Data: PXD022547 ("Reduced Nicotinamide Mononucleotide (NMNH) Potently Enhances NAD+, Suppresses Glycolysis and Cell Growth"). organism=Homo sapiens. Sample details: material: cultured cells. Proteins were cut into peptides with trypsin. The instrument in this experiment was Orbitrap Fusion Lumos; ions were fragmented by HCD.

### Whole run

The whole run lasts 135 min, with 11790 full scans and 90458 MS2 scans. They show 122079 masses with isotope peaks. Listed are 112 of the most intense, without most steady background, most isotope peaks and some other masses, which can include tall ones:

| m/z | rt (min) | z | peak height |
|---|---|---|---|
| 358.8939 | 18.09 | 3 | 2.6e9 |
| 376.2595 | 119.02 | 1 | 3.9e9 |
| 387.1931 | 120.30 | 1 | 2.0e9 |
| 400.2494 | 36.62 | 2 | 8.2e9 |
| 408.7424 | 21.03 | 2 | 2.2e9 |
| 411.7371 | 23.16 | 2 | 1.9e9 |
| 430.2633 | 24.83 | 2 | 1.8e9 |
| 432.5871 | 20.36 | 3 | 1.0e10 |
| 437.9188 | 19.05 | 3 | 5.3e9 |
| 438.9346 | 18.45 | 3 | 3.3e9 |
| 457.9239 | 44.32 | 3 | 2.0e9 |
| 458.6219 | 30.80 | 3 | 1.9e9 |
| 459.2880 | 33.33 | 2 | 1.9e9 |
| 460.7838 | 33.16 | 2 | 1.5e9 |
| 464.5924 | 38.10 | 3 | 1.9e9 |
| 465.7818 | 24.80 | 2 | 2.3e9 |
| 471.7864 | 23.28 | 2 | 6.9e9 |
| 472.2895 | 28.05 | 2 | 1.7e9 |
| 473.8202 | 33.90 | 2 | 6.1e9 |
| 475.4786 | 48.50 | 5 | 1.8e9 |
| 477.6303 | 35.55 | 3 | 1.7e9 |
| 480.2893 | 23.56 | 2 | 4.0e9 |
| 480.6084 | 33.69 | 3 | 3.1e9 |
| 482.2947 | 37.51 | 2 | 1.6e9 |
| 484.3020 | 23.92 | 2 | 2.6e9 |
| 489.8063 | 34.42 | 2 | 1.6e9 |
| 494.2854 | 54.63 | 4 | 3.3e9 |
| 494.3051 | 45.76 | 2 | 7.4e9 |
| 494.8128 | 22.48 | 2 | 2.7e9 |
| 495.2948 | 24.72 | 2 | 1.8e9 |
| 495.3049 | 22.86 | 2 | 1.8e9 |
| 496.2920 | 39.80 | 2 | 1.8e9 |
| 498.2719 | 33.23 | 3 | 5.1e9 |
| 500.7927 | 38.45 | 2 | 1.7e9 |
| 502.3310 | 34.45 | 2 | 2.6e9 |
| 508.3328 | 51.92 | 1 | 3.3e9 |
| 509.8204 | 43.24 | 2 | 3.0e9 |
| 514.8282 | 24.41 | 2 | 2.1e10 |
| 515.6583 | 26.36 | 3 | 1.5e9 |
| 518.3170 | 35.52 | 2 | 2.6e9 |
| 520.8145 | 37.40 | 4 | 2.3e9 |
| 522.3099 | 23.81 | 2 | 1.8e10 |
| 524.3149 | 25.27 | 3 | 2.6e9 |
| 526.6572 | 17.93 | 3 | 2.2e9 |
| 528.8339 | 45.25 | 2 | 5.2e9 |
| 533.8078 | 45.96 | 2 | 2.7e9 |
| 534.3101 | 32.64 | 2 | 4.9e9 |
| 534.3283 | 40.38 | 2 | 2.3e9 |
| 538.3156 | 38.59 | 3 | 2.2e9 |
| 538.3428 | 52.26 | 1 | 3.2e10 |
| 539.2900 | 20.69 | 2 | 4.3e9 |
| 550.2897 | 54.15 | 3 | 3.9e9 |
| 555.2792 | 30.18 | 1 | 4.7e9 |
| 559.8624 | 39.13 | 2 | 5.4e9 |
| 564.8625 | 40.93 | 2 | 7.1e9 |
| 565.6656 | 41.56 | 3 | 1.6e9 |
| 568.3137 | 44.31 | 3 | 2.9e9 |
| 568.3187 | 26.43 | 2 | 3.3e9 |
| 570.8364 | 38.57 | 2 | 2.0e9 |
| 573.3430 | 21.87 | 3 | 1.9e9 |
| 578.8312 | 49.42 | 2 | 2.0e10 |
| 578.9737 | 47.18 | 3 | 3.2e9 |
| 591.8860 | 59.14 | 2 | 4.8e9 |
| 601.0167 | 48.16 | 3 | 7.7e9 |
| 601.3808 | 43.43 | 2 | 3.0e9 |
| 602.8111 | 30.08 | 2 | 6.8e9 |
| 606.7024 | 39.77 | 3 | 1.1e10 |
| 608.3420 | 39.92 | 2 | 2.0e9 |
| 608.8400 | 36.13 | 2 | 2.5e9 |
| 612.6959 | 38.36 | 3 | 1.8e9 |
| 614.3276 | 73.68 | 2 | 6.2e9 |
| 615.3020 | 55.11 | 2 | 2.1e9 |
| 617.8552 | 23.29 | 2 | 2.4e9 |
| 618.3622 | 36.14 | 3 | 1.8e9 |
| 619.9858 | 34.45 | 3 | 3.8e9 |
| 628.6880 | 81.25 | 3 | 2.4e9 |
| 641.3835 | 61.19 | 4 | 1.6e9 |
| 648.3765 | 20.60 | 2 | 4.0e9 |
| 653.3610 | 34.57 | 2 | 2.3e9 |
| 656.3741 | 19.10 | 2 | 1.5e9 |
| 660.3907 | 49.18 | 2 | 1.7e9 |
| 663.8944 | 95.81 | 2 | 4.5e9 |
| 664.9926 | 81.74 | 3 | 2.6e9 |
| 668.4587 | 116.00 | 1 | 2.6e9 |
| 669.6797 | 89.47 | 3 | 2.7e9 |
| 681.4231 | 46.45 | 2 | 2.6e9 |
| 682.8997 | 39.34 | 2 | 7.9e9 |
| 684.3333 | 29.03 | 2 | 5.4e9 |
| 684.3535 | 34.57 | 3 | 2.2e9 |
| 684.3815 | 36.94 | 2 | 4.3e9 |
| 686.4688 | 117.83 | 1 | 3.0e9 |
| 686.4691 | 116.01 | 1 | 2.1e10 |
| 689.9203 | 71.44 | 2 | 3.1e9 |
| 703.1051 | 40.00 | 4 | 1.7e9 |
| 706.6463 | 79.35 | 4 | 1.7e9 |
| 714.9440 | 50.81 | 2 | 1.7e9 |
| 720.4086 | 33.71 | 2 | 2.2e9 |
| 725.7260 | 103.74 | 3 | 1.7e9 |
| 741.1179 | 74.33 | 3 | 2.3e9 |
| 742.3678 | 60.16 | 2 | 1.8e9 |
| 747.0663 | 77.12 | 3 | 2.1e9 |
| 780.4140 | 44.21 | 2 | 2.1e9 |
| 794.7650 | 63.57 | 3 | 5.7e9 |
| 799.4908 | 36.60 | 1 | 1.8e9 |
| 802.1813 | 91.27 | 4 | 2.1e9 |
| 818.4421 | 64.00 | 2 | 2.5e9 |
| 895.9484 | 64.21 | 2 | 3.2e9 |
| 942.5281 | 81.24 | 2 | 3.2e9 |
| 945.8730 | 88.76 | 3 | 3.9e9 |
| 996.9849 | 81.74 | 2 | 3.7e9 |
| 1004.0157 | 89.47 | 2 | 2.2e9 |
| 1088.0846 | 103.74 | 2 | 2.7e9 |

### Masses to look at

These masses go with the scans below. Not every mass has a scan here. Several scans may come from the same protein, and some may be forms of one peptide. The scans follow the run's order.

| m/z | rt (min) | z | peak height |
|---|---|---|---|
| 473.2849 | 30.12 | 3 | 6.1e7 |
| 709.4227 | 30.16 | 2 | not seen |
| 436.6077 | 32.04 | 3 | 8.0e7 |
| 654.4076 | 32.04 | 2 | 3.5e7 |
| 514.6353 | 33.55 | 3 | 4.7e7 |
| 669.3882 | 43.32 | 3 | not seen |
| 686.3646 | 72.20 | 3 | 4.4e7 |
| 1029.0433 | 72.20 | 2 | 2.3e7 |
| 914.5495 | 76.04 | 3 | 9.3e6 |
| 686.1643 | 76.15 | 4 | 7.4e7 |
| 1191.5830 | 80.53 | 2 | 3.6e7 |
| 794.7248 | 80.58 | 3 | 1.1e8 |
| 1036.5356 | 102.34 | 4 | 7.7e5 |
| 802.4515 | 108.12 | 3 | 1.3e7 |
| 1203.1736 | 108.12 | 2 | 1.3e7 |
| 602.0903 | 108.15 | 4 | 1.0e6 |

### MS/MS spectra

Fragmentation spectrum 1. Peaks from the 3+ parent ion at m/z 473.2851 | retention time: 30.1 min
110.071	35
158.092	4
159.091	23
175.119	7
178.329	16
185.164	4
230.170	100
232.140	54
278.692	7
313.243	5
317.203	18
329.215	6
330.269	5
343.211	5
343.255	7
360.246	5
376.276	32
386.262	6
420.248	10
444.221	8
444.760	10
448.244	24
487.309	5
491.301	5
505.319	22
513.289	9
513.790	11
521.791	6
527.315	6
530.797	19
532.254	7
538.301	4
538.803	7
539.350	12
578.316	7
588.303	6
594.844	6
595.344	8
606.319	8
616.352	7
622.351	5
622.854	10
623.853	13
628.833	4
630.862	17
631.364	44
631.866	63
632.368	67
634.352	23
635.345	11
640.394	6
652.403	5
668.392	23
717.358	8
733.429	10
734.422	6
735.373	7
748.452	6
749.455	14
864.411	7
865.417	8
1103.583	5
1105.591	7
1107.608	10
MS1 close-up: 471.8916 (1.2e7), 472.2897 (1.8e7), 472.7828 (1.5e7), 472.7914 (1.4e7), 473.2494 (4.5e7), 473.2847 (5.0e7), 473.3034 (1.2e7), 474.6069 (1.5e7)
Match: [+229.1629]-LGREVEEK[+229.1629] - almost certain, 99%
Source protein: Lon protease homolog, mitochondrial (LONP1, P36776)
Peak identities:
- 230.170: intact tag
- 278.692: b3 2+
- 343.211: b4 2+
- 343.255: b1
- 376.276: y1
- 487.309: y2-H2O
- 505.319: y2
- 521.791: b7 2+
- 538.301: y7 2+
- 539.350: b3-NH3
- 616.352: y3-H2O
- 668.392: b4-NH3
- 733.429: y4

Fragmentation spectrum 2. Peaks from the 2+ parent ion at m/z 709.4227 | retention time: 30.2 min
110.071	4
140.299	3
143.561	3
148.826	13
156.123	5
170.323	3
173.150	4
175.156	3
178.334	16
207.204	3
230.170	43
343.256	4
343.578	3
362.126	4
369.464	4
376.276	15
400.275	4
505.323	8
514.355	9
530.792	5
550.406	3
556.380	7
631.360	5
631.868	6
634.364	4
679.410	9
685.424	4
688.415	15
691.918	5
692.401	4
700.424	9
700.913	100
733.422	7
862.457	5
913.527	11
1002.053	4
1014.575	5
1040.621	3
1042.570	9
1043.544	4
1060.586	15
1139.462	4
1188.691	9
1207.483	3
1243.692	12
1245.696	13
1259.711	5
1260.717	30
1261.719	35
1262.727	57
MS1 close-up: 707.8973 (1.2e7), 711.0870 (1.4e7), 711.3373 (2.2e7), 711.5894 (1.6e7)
The same neutral mass as scan 1, in a different charge state and at about the same time. Recurring here: scan 1's b1, y1, y2 and y4.
Match: [+229.1629]-LGREVEEK[+229.1629] - almost certain, 99%
Source protein: Lon protease homolog, mitochondrial (LONP1, P36776)
Peak identities:
- 230.170: intact tag
- 343.256: b1
- 376.276: y1
- 400.275: b2
- 505.323: y2
- 556.380: b3
- 634.364: y3
- 685.424: b4
- 700.424: precursor-H2O 2+
- 700.913: precursor-NH3 2+
- 733.422: y4
- 862.457: y5
- 913.527: b6
- 1014.575: a7
- 1042.570: b7

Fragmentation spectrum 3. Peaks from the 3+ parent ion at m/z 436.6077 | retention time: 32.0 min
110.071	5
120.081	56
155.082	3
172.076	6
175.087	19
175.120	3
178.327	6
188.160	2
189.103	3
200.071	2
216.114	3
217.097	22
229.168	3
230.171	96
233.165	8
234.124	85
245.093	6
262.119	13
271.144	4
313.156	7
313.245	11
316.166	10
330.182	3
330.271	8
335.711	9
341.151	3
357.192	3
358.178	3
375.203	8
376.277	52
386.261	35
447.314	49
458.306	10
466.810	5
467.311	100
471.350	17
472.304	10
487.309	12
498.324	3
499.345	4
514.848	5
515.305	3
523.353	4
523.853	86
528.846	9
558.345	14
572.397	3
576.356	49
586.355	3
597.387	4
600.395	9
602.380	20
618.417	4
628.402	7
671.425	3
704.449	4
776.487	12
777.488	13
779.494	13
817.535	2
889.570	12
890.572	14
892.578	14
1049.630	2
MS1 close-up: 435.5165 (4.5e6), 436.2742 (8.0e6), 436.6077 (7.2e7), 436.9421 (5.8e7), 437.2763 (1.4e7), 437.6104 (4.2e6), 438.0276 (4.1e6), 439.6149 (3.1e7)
Match: NFLK[+229.1629]EAK[+229.1629] - almost certain, 99%
Source protein: Clathrin heavy chain 1 (CLTC, Q00610) (or a close relative)
Peak identities:
- 120.081: immonium F
- 230.171: intact tag
- 234.124: a2
- 245.093: b2-NH3
- 262.119: b2
- 357.192: b3-H2O
- 358.178: b3-NH3
- 375.203: b3
- 376.277: y1
- 447.314: y2
- 458.306: y4-H2O 2+
- 467.311: y4 2+
- 471.350: internal LK[+229.1629]
- 487.309: internal K[+229.1629]E
- 514.848: y5-H2O 2+
- 523.853: y5 2+
- 558.345: y3-H2O
- 576.356: y3
- 597.387: y6 2+
- 600.395: internal LK[+229.1629]E
- 618.417: internal FLK[+229.1629]
- 671.425: internal LK[+229.1629]EA

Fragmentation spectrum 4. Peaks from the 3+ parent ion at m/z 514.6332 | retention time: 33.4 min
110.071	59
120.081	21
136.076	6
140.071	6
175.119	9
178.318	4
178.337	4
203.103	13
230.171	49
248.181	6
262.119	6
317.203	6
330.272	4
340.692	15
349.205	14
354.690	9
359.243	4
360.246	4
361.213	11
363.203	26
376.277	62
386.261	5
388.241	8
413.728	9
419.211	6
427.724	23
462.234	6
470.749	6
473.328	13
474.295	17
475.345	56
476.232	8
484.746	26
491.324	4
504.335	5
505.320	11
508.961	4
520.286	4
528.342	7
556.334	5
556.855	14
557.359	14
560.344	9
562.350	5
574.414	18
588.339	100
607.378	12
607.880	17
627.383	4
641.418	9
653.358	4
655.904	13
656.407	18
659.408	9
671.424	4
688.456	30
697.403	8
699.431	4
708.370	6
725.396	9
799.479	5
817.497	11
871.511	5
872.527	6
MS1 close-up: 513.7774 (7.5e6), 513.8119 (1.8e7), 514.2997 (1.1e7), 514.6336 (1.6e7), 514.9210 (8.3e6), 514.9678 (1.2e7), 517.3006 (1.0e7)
Match: [+229.1629]-MLNHENVVK[+229.1629] - almost certain, 99%
Source protein: Serine/threonine-protein kinase Chk1 (CHEK1, O14757)
Peak identities:
- 110.071: immonium H
- 230.171: intact tag
- 354.690: b4-NH3 2+
- 361.213: b1
- 363.203: b4 2+
- 376.277: y1
- 419.211: b5-NH3 2+
- 427.724: b5 2+
- 474.295: b2
- 475.345: y2
- 476.232: b6-NH3 2+
- 484.746: b6 2+
- 508.961: precursor-NH3 3+
- 560.344: a3
- 574.414: y3
- 588.339: b3
- 671.424: y4-NH3
- 688.456: y4
- 697.403: a4
- 708.370: b4-NH3
- 725.396: b4
- 817.497: y5

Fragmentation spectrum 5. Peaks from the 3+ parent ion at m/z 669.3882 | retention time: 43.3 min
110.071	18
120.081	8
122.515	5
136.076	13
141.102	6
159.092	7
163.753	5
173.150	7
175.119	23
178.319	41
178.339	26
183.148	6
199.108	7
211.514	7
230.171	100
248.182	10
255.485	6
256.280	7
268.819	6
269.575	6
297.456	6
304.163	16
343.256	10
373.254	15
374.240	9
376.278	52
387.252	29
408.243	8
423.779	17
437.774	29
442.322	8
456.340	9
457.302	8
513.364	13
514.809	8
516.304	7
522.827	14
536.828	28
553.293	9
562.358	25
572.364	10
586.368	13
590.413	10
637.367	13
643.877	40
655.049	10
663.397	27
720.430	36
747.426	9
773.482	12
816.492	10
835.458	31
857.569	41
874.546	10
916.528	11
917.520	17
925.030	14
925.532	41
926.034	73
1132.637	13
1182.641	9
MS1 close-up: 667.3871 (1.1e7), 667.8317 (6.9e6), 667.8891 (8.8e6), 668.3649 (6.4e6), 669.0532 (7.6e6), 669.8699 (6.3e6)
Match: [+229.1629]-K[+229.1629]GETPTVDGTWK[+229.1629] - almost certain, 99%
Source protein: Interferon-stimulated 20 kDa exonuclease-like 2 (ISG20L2, Q9H9L3)
Peak identities:
- 159.092: immonium W
- 230.171: intact tag
- 376.278: y1
- 387.252: b3 2+
- 437.774: b4 2+
- 536.828: b6 2+
- 562.358: y2
- 586.368: b7 2+
- 643.877: b8 2+
- 720.430: y4
- 835.458: y5
- 874.546: b4
- 1132.637: y8

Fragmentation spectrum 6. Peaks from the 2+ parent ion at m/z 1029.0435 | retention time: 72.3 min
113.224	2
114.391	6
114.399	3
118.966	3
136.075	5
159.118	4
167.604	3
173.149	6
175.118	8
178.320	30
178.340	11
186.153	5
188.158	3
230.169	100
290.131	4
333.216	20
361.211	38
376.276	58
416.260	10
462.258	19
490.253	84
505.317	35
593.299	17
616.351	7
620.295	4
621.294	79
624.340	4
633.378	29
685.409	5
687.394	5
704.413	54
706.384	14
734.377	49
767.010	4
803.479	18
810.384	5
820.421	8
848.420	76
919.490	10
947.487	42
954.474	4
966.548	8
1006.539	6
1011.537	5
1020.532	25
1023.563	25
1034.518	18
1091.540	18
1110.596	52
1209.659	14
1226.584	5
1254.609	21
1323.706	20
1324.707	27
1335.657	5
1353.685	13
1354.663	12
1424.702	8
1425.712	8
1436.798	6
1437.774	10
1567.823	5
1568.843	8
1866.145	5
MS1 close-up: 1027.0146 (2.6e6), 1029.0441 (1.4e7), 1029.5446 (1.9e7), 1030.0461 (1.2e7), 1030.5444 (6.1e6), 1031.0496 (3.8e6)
Match: [+229.1629]-MEMINVSGYVAQEK[+229.1629] - almost certain, 99%
Source protein: Lon protease homolog, mitochondrial (LONP1, P36776)
Peak identities:
- 136.075: immonium Y
- 230.169: intact tag
- 333.216: a1
- 361.211: b1
- 376.276: y1
- 462.258: a2
- 490.253: b2
- 505.317: y2
- 593.299: a3
- 616.351: y3-NH3
- 621.294: b3
- 633.378: y3
- 687.394: y4-NH3
- 704.413: y4
- 706.384: a4
- 734.377: b4
- 803.479: y5
- 820.421: a5
- 848.420: b5
- 919.490: a6
- 947.487: b6
- 966.548: y6
- 1006.539: y7-NH3
- 1020.532: precursor-NH3 2+
- 1023.563: y7
- 1034.518: b7
- 1091.540: b8
- 1110.596: y8
- 1209.659: y9
- 1254.609: b9
- 1323.706: y10
- 1324.707: y10 iso1
- 1335.657: b10-H2O
- 1353.685: b10
- 1424.702: b11
- 1425.712: b11 iso1
- 1436.798: y11
- 1567.823: y12

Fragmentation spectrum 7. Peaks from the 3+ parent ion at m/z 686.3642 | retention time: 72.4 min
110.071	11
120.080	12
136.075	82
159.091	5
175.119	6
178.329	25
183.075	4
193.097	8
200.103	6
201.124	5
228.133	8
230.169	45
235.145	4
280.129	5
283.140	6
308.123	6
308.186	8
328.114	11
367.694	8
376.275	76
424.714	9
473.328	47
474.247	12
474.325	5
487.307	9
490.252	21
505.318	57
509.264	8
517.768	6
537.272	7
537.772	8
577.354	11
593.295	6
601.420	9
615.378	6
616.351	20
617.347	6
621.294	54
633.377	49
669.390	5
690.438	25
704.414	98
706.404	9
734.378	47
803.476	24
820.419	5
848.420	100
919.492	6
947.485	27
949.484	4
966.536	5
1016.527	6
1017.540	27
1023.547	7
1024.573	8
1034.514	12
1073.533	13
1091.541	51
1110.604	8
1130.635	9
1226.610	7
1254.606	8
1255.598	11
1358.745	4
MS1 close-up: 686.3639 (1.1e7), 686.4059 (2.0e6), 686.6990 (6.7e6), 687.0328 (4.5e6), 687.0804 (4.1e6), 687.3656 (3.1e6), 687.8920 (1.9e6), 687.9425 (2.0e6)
The same neutral mass as scan 6, at another charge and at about the same time. The peaks in common include scan 6's b9, y1, y2, y3, y4, y5, y6 and y8.
Match: [+229.1629]-MEMINVSGYVAQEK[+229.1629] - almost certain, 99%
Source protein: Lon protease homolog, mitochondrial (LONP1, P36776)
Peak identities:
- 136.075: immonium Y
- 200.103: internal AQ
- 228.133: internal IN
- 230.169: intact tag
- 308.123: internal SGY
- 308.186: y3-H2O 2+
- 376.275: y1
- 487.307: y2-H2O
- 490.252: b2
- 505.318: y2
- 593.295: a3
- 616.351: y3-NH3
- 621.294: b3
- 633.377: y3
- 704.414: y4
- 734.378: b4
- 803.476: y5
- 820.419: a5
- 848.420: b5
- 919.492: a6
- 947.485: b6
- 966.536: y6
- 1034.514: b7
- 1073.533: b8-H2O
- 1091.541: b8
- 1110.604: y8
- 1226.610: a9
- 1254.606: b9

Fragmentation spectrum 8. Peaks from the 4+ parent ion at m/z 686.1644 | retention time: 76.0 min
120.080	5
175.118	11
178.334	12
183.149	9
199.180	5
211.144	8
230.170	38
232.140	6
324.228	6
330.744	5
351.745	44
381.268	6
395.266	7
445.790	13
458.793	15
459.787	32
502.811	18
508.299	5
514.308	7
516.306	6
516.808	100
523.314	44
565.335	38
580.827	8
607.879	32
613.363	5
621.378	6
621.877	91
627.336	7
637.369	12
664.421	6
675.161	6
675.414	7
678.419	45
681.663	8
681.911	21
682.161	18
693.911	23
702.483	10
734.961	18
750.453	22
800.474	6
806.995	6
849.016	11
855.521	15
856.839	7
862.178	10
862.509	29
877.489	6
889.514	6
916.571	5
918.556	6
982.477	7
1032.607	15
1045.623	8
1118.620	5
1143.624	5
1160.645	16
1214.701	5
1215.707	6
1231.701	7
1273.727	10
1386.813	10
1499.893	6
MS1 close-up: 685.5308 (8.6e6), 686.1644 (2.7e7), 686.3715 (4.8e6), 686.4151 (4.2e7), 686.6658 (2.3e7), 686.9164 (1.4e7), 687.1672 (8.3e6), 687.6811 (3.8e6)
Match: [+229.1629]-TK[+229.1629]TENPLILIDEVDK[+229.1629]IGR - almost certain, 99%
Source protein: Lon protease homolog, mitochondrial (LONP1, P36776)
Peak identities:
- 175.118: y1
- 183.149: internal PL-CO
- 211.144: internal PL
- 230.170: intact tag
- 232.140: y2
- 324.228: internal PLI
- 351.745: y4 2+
- 395.266: b3 2+
- 458.793: y6 2+
- 459.787: b4 2+
- 508.299: b5-NH3 2+
- 514.308: y7-H2O 2+
- 516.808: b5 2+
- 523.314: y7 2+
- 565.335: b6 2+
- 580.827: y8 2+
- 613.363: b7-NH3 2+
- 621.877: b7 2+
- 637.369: y9 2+
- 678.419: b8 2+
- 681.663: precursor-H2O 4+
- 681.911: precursor-NH3 4+
- 682.161: precursor-NH3 4+ iso1
- 693.911: y10 2+
- 702.483: y4
- 734.961: b9 2+
- 750.453: y11 2+
- 806.995: y12 2+
- 849.016: b11 2+
- 855.521: y13 2+
- 916.571: y6
- 1032.607: b5
- 1045.623: y7
- 1143.624: y8-NH3
- 1160.645: y8
- 1273.727: y9
- 1386.813: y10
- 1499.893: y11

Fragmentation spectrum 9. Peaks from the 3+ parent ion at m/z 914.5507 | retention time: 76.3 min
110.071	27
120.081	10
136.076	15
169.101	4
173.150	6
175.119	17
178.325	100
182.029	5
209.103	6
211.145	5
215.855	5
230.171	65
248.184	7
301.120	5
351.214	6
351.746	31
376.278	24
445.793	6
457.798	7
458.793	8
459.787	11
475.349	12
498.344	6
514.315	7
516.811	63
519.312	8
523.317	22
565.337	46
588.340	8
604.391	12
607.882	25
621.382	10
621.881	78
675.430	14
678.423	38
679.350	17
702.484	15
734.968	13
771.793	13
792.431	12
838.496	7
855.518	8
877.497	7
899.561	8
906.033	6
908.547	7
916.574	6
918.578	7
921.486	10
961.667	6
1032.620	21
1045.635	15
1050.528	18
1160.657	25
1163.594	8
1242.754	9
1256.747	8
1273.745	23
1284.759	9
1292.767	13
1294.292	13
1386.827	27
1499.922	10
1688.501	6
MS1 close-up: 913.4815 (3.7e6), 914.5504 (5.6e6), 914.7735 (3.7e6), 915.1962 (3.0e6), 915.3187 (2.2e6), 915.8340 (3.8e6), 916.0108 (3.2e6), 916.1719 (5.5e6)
The same neutral mass as scan 8, in a different charge state and at about the same time. Recurring here: that scan's y6 2+, y7, y7 2+, y8, y9, y10, y11 and y13 2+.
Match: [+229.1629]-TK[+229.1629]TENPLILIDEVDK[+229.1629]IGR - almost certain, 99%
Source protein: Lon protease homolog, mitochondrial (LONP1, P36776)
Peak identities:
- 175.119: y1
- 211.145: internal PL
- 230.171: intact tag
- 351.746: y4 2+
- 458.793: y6 2+
- 459.787: b4 2+
- 514.315: y7-H2O 2+
- 516.811: b5 2+
- 523.317: y7 2+
- 565.337: b6 2+
- 621.881: b7 2+
- 678.423: b8 2+
- 702.484: y4
- 734.968: b9 2+
- 855.518: y13 2+
- 899.561: y6-NH3
- 908.547: precursor-H2O 3+
- 916.574: y6
- 918.578: b4
- 1032.620: b5
- 1045.635: y7
- 1160.657: y8
- 1242.754: b7
- 1273.745: y9
- 1386.827: y10
- 1499.922: y11

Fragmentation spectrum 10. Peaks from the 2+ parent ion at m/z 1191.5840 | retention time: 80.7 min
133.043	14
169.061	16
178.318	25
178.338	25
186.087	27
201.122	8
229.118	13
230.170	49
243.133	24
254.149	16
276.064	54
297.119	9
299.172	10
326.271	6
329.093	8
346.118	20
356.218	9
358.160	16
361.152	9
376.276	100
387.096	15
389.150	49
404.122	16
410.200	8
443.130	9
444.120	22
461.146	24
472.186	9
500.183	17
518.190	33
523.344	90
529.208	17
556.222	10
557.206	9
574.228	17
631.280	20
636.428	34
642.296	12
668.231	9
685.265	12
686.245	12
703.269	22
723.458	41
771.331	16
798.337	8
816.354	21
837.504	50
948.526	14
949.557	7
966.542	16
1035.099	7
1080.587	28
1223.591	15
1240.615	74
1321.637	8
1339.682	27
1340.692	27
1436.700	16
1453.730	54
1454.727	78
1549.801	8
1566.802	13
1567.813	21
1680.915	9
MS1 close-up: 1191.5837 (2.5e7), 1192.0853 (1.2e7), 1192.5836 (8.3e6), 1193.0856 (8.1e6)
Match: GQC[+57.0215]DLELINVC[+57.0215]NENSLFK[+229.1629] - almost certain, 99%
Source protein: Clathrin heavy chain 1 (CLTC, Q00610)
Peak identities:
- 133.043: immonium C(cam)
- 169.061: b2-NH3
- 186.087: b2
- 201.122: internal SL
- 229.118: internal DL
- 230.170: intact tag
- 243.133: internal LE
- 276.064: internal C[+57.0215]D
- 329.093: b3-NH3
- 346.118: b3
- 356.218: internal LEL
- 358.160: internal DLE
- 376.276: y1
- 389.150: internal C[+57.0215]DL
- 404.122: internal QC[+57.0215]D
- 443.130: b4-H2O
- 444.120: b4-NH3
- 461.146: b4
- 518.190: internal C[+57.0215]DLE
- 523.344: y2
- 556.222: b5-H2O
- 557.206: b5-NH3
- 574.228: b5
- 636.428: y3
- 685.265: b6-H2O
- 686.245: b6-NH3
- 703.269: b6
- 723.458: y4
- 798.337: b7-H2O
- 816.354: b7
- 837.504: y5
- 948.526: y6-H2O
- 966.542: y6
- 1080.587: y7
- 1223.591: y8-NH3
- 1240.615: y8
- 1339.682: y9
- 1340.692: y9 iso1
- 1436.700: y10-NH3
- 1453.730: y10
- 1454.727: y10 iso1
- 1549.801: y11-NH3
- 1566.802: y11
- 1567.813: y11 iso1

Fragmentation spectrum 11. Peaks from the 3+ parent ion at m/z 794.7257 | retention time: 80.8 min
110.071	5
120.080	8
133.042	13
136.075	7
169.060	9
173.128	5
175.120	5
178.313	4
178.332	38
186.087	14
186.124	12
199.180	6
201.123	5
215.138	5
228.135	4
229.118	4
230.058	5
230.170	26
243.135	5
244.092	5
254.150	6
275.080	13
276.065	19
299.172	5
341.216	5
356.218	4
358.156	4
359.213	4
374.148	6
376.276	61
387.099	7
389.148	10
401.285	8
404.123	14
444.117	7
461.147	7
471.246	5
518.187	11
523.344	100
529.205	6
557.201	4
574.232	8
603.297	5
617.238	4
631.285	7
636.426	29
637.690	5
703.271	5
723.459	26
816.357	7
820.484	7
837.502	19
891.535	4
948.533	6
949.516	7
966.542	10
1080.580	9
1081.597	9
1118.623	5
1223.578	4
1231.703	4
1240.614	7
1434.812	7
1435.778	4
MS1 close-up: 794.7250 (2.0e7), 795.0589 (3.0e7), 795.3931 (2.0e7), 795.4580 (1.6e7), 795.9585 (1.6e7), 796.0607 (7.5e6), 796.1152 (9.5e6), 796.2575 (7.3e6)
The same neutral mass as scan 10, in a different charge state and at about the same time. The peaks in common include scan 10's y1, y2, y3, y4, y5, y6, y7 and y8.
Match: GQC[+57.0215]DLELINVC[+57.0215]NENSLFK[+229.1629] - almost certain, 99%
Source protein: Clathrin heavy chain 1 (CLTC, Q00610)
Peak identities:
- 120.080: immonium F
- 133.042: immonium C(cam)
- 169.060: b2-NH3
- 173.128: internal SL-CO
- 186.087: b2
- 201.123: internal SL
- 215.138: internal LE-CO
- 228.135: internal IN
- 229.118: internal DL
- 230.170: intact tag
- 243.135: internal LE
- 244.092: internal NE
- 275.080: internal C[+57.0215]N
- 276.065: internal C[+57.0215]D
- 341.216: internal LIN
- 356.218: internal LEL
- 374.148: internal NVC[+57.0215]
- 376.276: y1
- 389.148: internal C[+57.0215]DL
- 404.123: internal QC[+57.0215]D
- 444.117: b4-NH3
- 461.147: b4
- 471.246: internal DLEL
- 518.187: internal C[+57.0215]DLE
- 523.344: y2
- 557.201: b5-NH3
- 574.232: b5
- 636.426: y3
- 703.271: b6
- 723.459: y4
- 816.357: b7
- 820.484: y5-NH3
- 837.502: y5
- 948.533: y6-H2O
- 949.516: y6-NH3
- 966.542: y6
- 1080.580: y7
- 1223.578: y8-NH3
- 1240.614: y8

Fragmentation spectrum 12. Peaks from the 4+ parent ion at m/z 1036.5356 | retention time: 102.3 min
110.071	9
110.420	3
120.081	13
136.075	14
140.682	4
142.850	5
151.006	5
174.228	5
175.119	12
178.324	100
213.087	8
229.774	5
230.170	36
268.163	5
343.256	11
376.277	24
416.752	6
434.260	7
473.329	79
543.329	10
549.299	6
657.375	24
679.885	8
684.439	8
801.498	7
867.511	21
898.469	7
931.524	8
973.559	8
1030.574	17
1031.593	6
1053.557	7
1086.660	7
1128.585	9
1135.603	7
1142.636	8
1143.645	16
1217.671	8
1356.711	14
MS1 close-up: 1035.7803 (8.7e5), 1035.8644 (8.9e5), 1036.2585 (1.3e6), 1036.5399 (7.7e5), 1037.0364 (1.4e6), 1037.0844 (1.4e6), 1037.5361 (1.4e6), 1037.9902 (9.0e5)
Match: [+229.1629]-VVDNPIYLSDM[+15.9949]GAALTGAESHELQDVLEETNIPK[+229.1629] - about even, 60%
Source protein: Lon protease homolog, mitochondrial (LONP1, P36776), if the peptide is right
Peak identities:
- 110.071: immonium H
- 136.075: immonium Y
- 230.170: intact tag
- 376.277: y1
- 473.329: y2
- 543.329: b3
- 657.375: b4
- 801.498: y5
- 867.511: b6
- 1030.574: b7
- 1143.645: b8

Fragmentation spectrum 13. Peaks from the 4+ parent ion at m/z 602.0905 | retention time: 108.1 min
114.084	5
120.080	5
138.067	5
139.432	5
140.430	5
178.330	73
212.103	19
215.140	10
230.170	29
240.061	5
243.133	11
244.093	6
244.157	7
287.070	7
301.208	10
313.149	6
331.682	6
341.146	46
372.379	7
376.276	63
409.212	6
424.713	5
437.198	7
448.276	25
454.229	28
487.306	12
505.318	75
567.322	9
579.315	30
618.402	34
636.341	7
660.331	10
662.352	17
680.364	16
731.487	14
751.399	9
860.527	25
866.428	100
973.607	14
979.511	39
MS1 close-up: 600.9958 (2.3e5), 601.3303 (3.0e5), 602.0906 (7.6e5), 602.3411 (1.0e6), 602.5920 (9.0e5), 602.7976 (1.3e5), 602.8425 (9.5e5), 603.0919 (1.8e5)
Match: [+229.1629]-AFMTADLPNELIELLEK[+229.1629] - almost certain, 99%
Source protein: Clathrin heavy chain 1 (CLTC, Q00610) (or a close relative)
Peak identities:
- 120.080: immonium F
- 212.103: internal PN
- 215.140: internal EL-CO
- 230.170: intact tag
- 243.133: internal EL
- 244.093: internal NE
- 244.157: y2-H2O 2+
- 301.208: b1
- 341.146: internal PNE
- 376.276: y1
- 448.276: b2
- 454.229: internal LPNE
- 487.306: y6 2+
- 505.318: y2
- 579.315: b3
- 618.402: y3
- 662.352: b4-H2O
- 680.364: b4
- 731.487: y4
- 751.399: b5
- 860.527: y5
- 866.428: b6
- 973.607: y6
- 979.511: b7

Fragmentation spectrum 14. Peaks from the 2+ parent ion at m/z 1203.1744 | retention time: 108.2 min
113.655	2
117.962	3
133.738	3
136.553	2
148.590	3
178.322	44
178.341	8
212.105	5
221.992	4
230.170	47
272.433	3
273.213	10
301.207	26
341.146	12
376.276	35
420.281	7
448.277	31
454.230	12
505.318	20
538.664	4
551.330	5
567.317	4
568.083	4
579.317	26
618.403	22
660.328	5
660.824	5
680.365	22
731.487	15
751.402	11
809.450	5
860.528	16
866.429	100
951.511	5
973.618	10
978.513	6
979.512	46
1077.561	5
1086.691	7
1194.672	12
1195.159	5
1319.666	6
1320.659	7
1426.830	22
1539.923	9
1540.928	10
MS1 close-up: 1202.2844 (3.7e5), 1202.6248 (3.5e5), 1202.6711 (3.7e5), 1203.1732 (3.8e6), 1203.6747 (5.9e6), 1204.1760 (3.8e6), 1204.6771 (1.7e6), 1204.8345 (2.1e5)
Same neutral mass as scan 13, at another charge and at about the same time. Recurring here: scan 13's b6, b7, y1, y2, y3, y4, y5 and y6.
Match: [+229.1629]-AFMTADLPNELIELLEK[+229.1629] - almost certain, 99%
Source protein: Clathrin heavy chain 1 (CLTC, Q00610) (or a close relative)
Peak identities:
- 212.105: internal PN
- 230.170: intact tag
- 273.213: a1
- 301.207: b1
- 341.146: internal PNE
- 376.276: y1
- 420.281: a2
- 448.277: b2
- 454.230: internal LPNE
- 505.318: y2
- 567.317: internal PNELI
- 579.317: b3
- 618.403: y3
- 680.365: b4
- 731.487: y4
- 751.402: b5
- 860.528: y5
- 866.429: b6
- 973.618: y6
- 979.512: b7
- 1086.691: y7
- 1194.672: precursor-NH3 2+
- 1426.830: y10
- 1539.923: y11
- 1540.928: y11 iso1

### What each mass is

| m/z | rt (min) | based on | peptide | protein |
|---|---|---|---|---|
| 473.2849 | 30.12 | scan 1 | [+229.1629]-LGREVEEK[+229.1629] | LONP1 |
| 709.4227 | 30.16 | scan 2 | [+229.1629]-LGREVEEK[+229.1629] | LONP1 |
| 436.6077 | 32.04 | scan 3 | NFLK[+229.1629]EAK[+229.1629] | CLTC (or a close relative) |
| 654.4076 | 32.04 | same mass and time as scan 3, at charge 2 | NFLK[+229.1629]EAK[+229.1629] | CLTC (or a close relative) |
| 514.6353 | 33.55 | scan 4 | [+229.1629]-MLNHENVVK[+229.1629] | CHEK1 |
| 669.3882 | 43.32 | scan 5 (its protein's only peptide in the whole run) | [+229.1629]-K[+229.1629]GETPTVDGTWK[+229.1629] | ISG20L2 (rests on one peptide) |
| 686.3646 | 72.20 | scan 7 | [+229.1629]-MEMINVSGYVAQEK[+229.1629] | LONP1 |
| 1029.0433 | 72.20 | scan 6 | [+229.1629]-MEMINVSGYVAQEK[+229.1629] | LONP1 |
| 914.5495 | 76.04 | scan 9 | [+229.1629]-TK[+229.1629]TENPLILIDEVDK[+229.1629]IGR | LONP1 |
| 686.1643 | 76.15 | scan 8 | [+229.1629]-TK[+229.1629]TENPLILIDEVDK[+229.1629]IGR | LONP1 |
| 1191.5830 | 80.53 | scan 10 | GQC[+57.0215]DLELINVC[+57.0215]NENSLFK[+229.1629] | CLTC |
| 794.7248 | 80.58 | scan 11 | GQC[+57.0215]DLELINVC[+57.0215]NENSLFK[+229.1629] | CLTC |
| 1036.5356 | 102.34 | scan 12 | [+229.1629]-VVDNPIYLSDM[+15.9949]GAALTGAESHELQDVLEETNIPK[+229.1629] (uncertain) | LONP1, if the peptide is right |
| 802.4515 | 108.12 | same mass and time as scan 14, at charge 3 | [+229.1629]-AFMTADLPNELIELLEK[+229.1629] | CLTC (or a close relative) |
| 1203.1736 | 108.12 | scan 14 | [+229.1629]-AFMTADLPNELIELLEK[+229.1629] | CLTC (or a close relative) |
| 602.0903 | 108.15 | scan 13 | [+229.1629]-AFMTADLPNELIELLEK[+229.1629] | CLTC (or a close relative) |

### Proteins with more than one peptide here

- Scans 1, 2, 6, 7, 8 and 9: 3 peptides of Lon protease homolog, mitochondrial (LONP1, P36776). These scans cover residues 379-386, 580-597 and 653-666 of its 959 residues. Scan 12 may belong here too.
- Scans 3, 10, 11, 13 and 14: 3 peptides of Clathrin heavy chain 1 (CLTC, Q00610). These scans cover residues 761-767, 924-941 and 994-1010 of its 1675 residues. 2 of the peptides could also come from a close relative.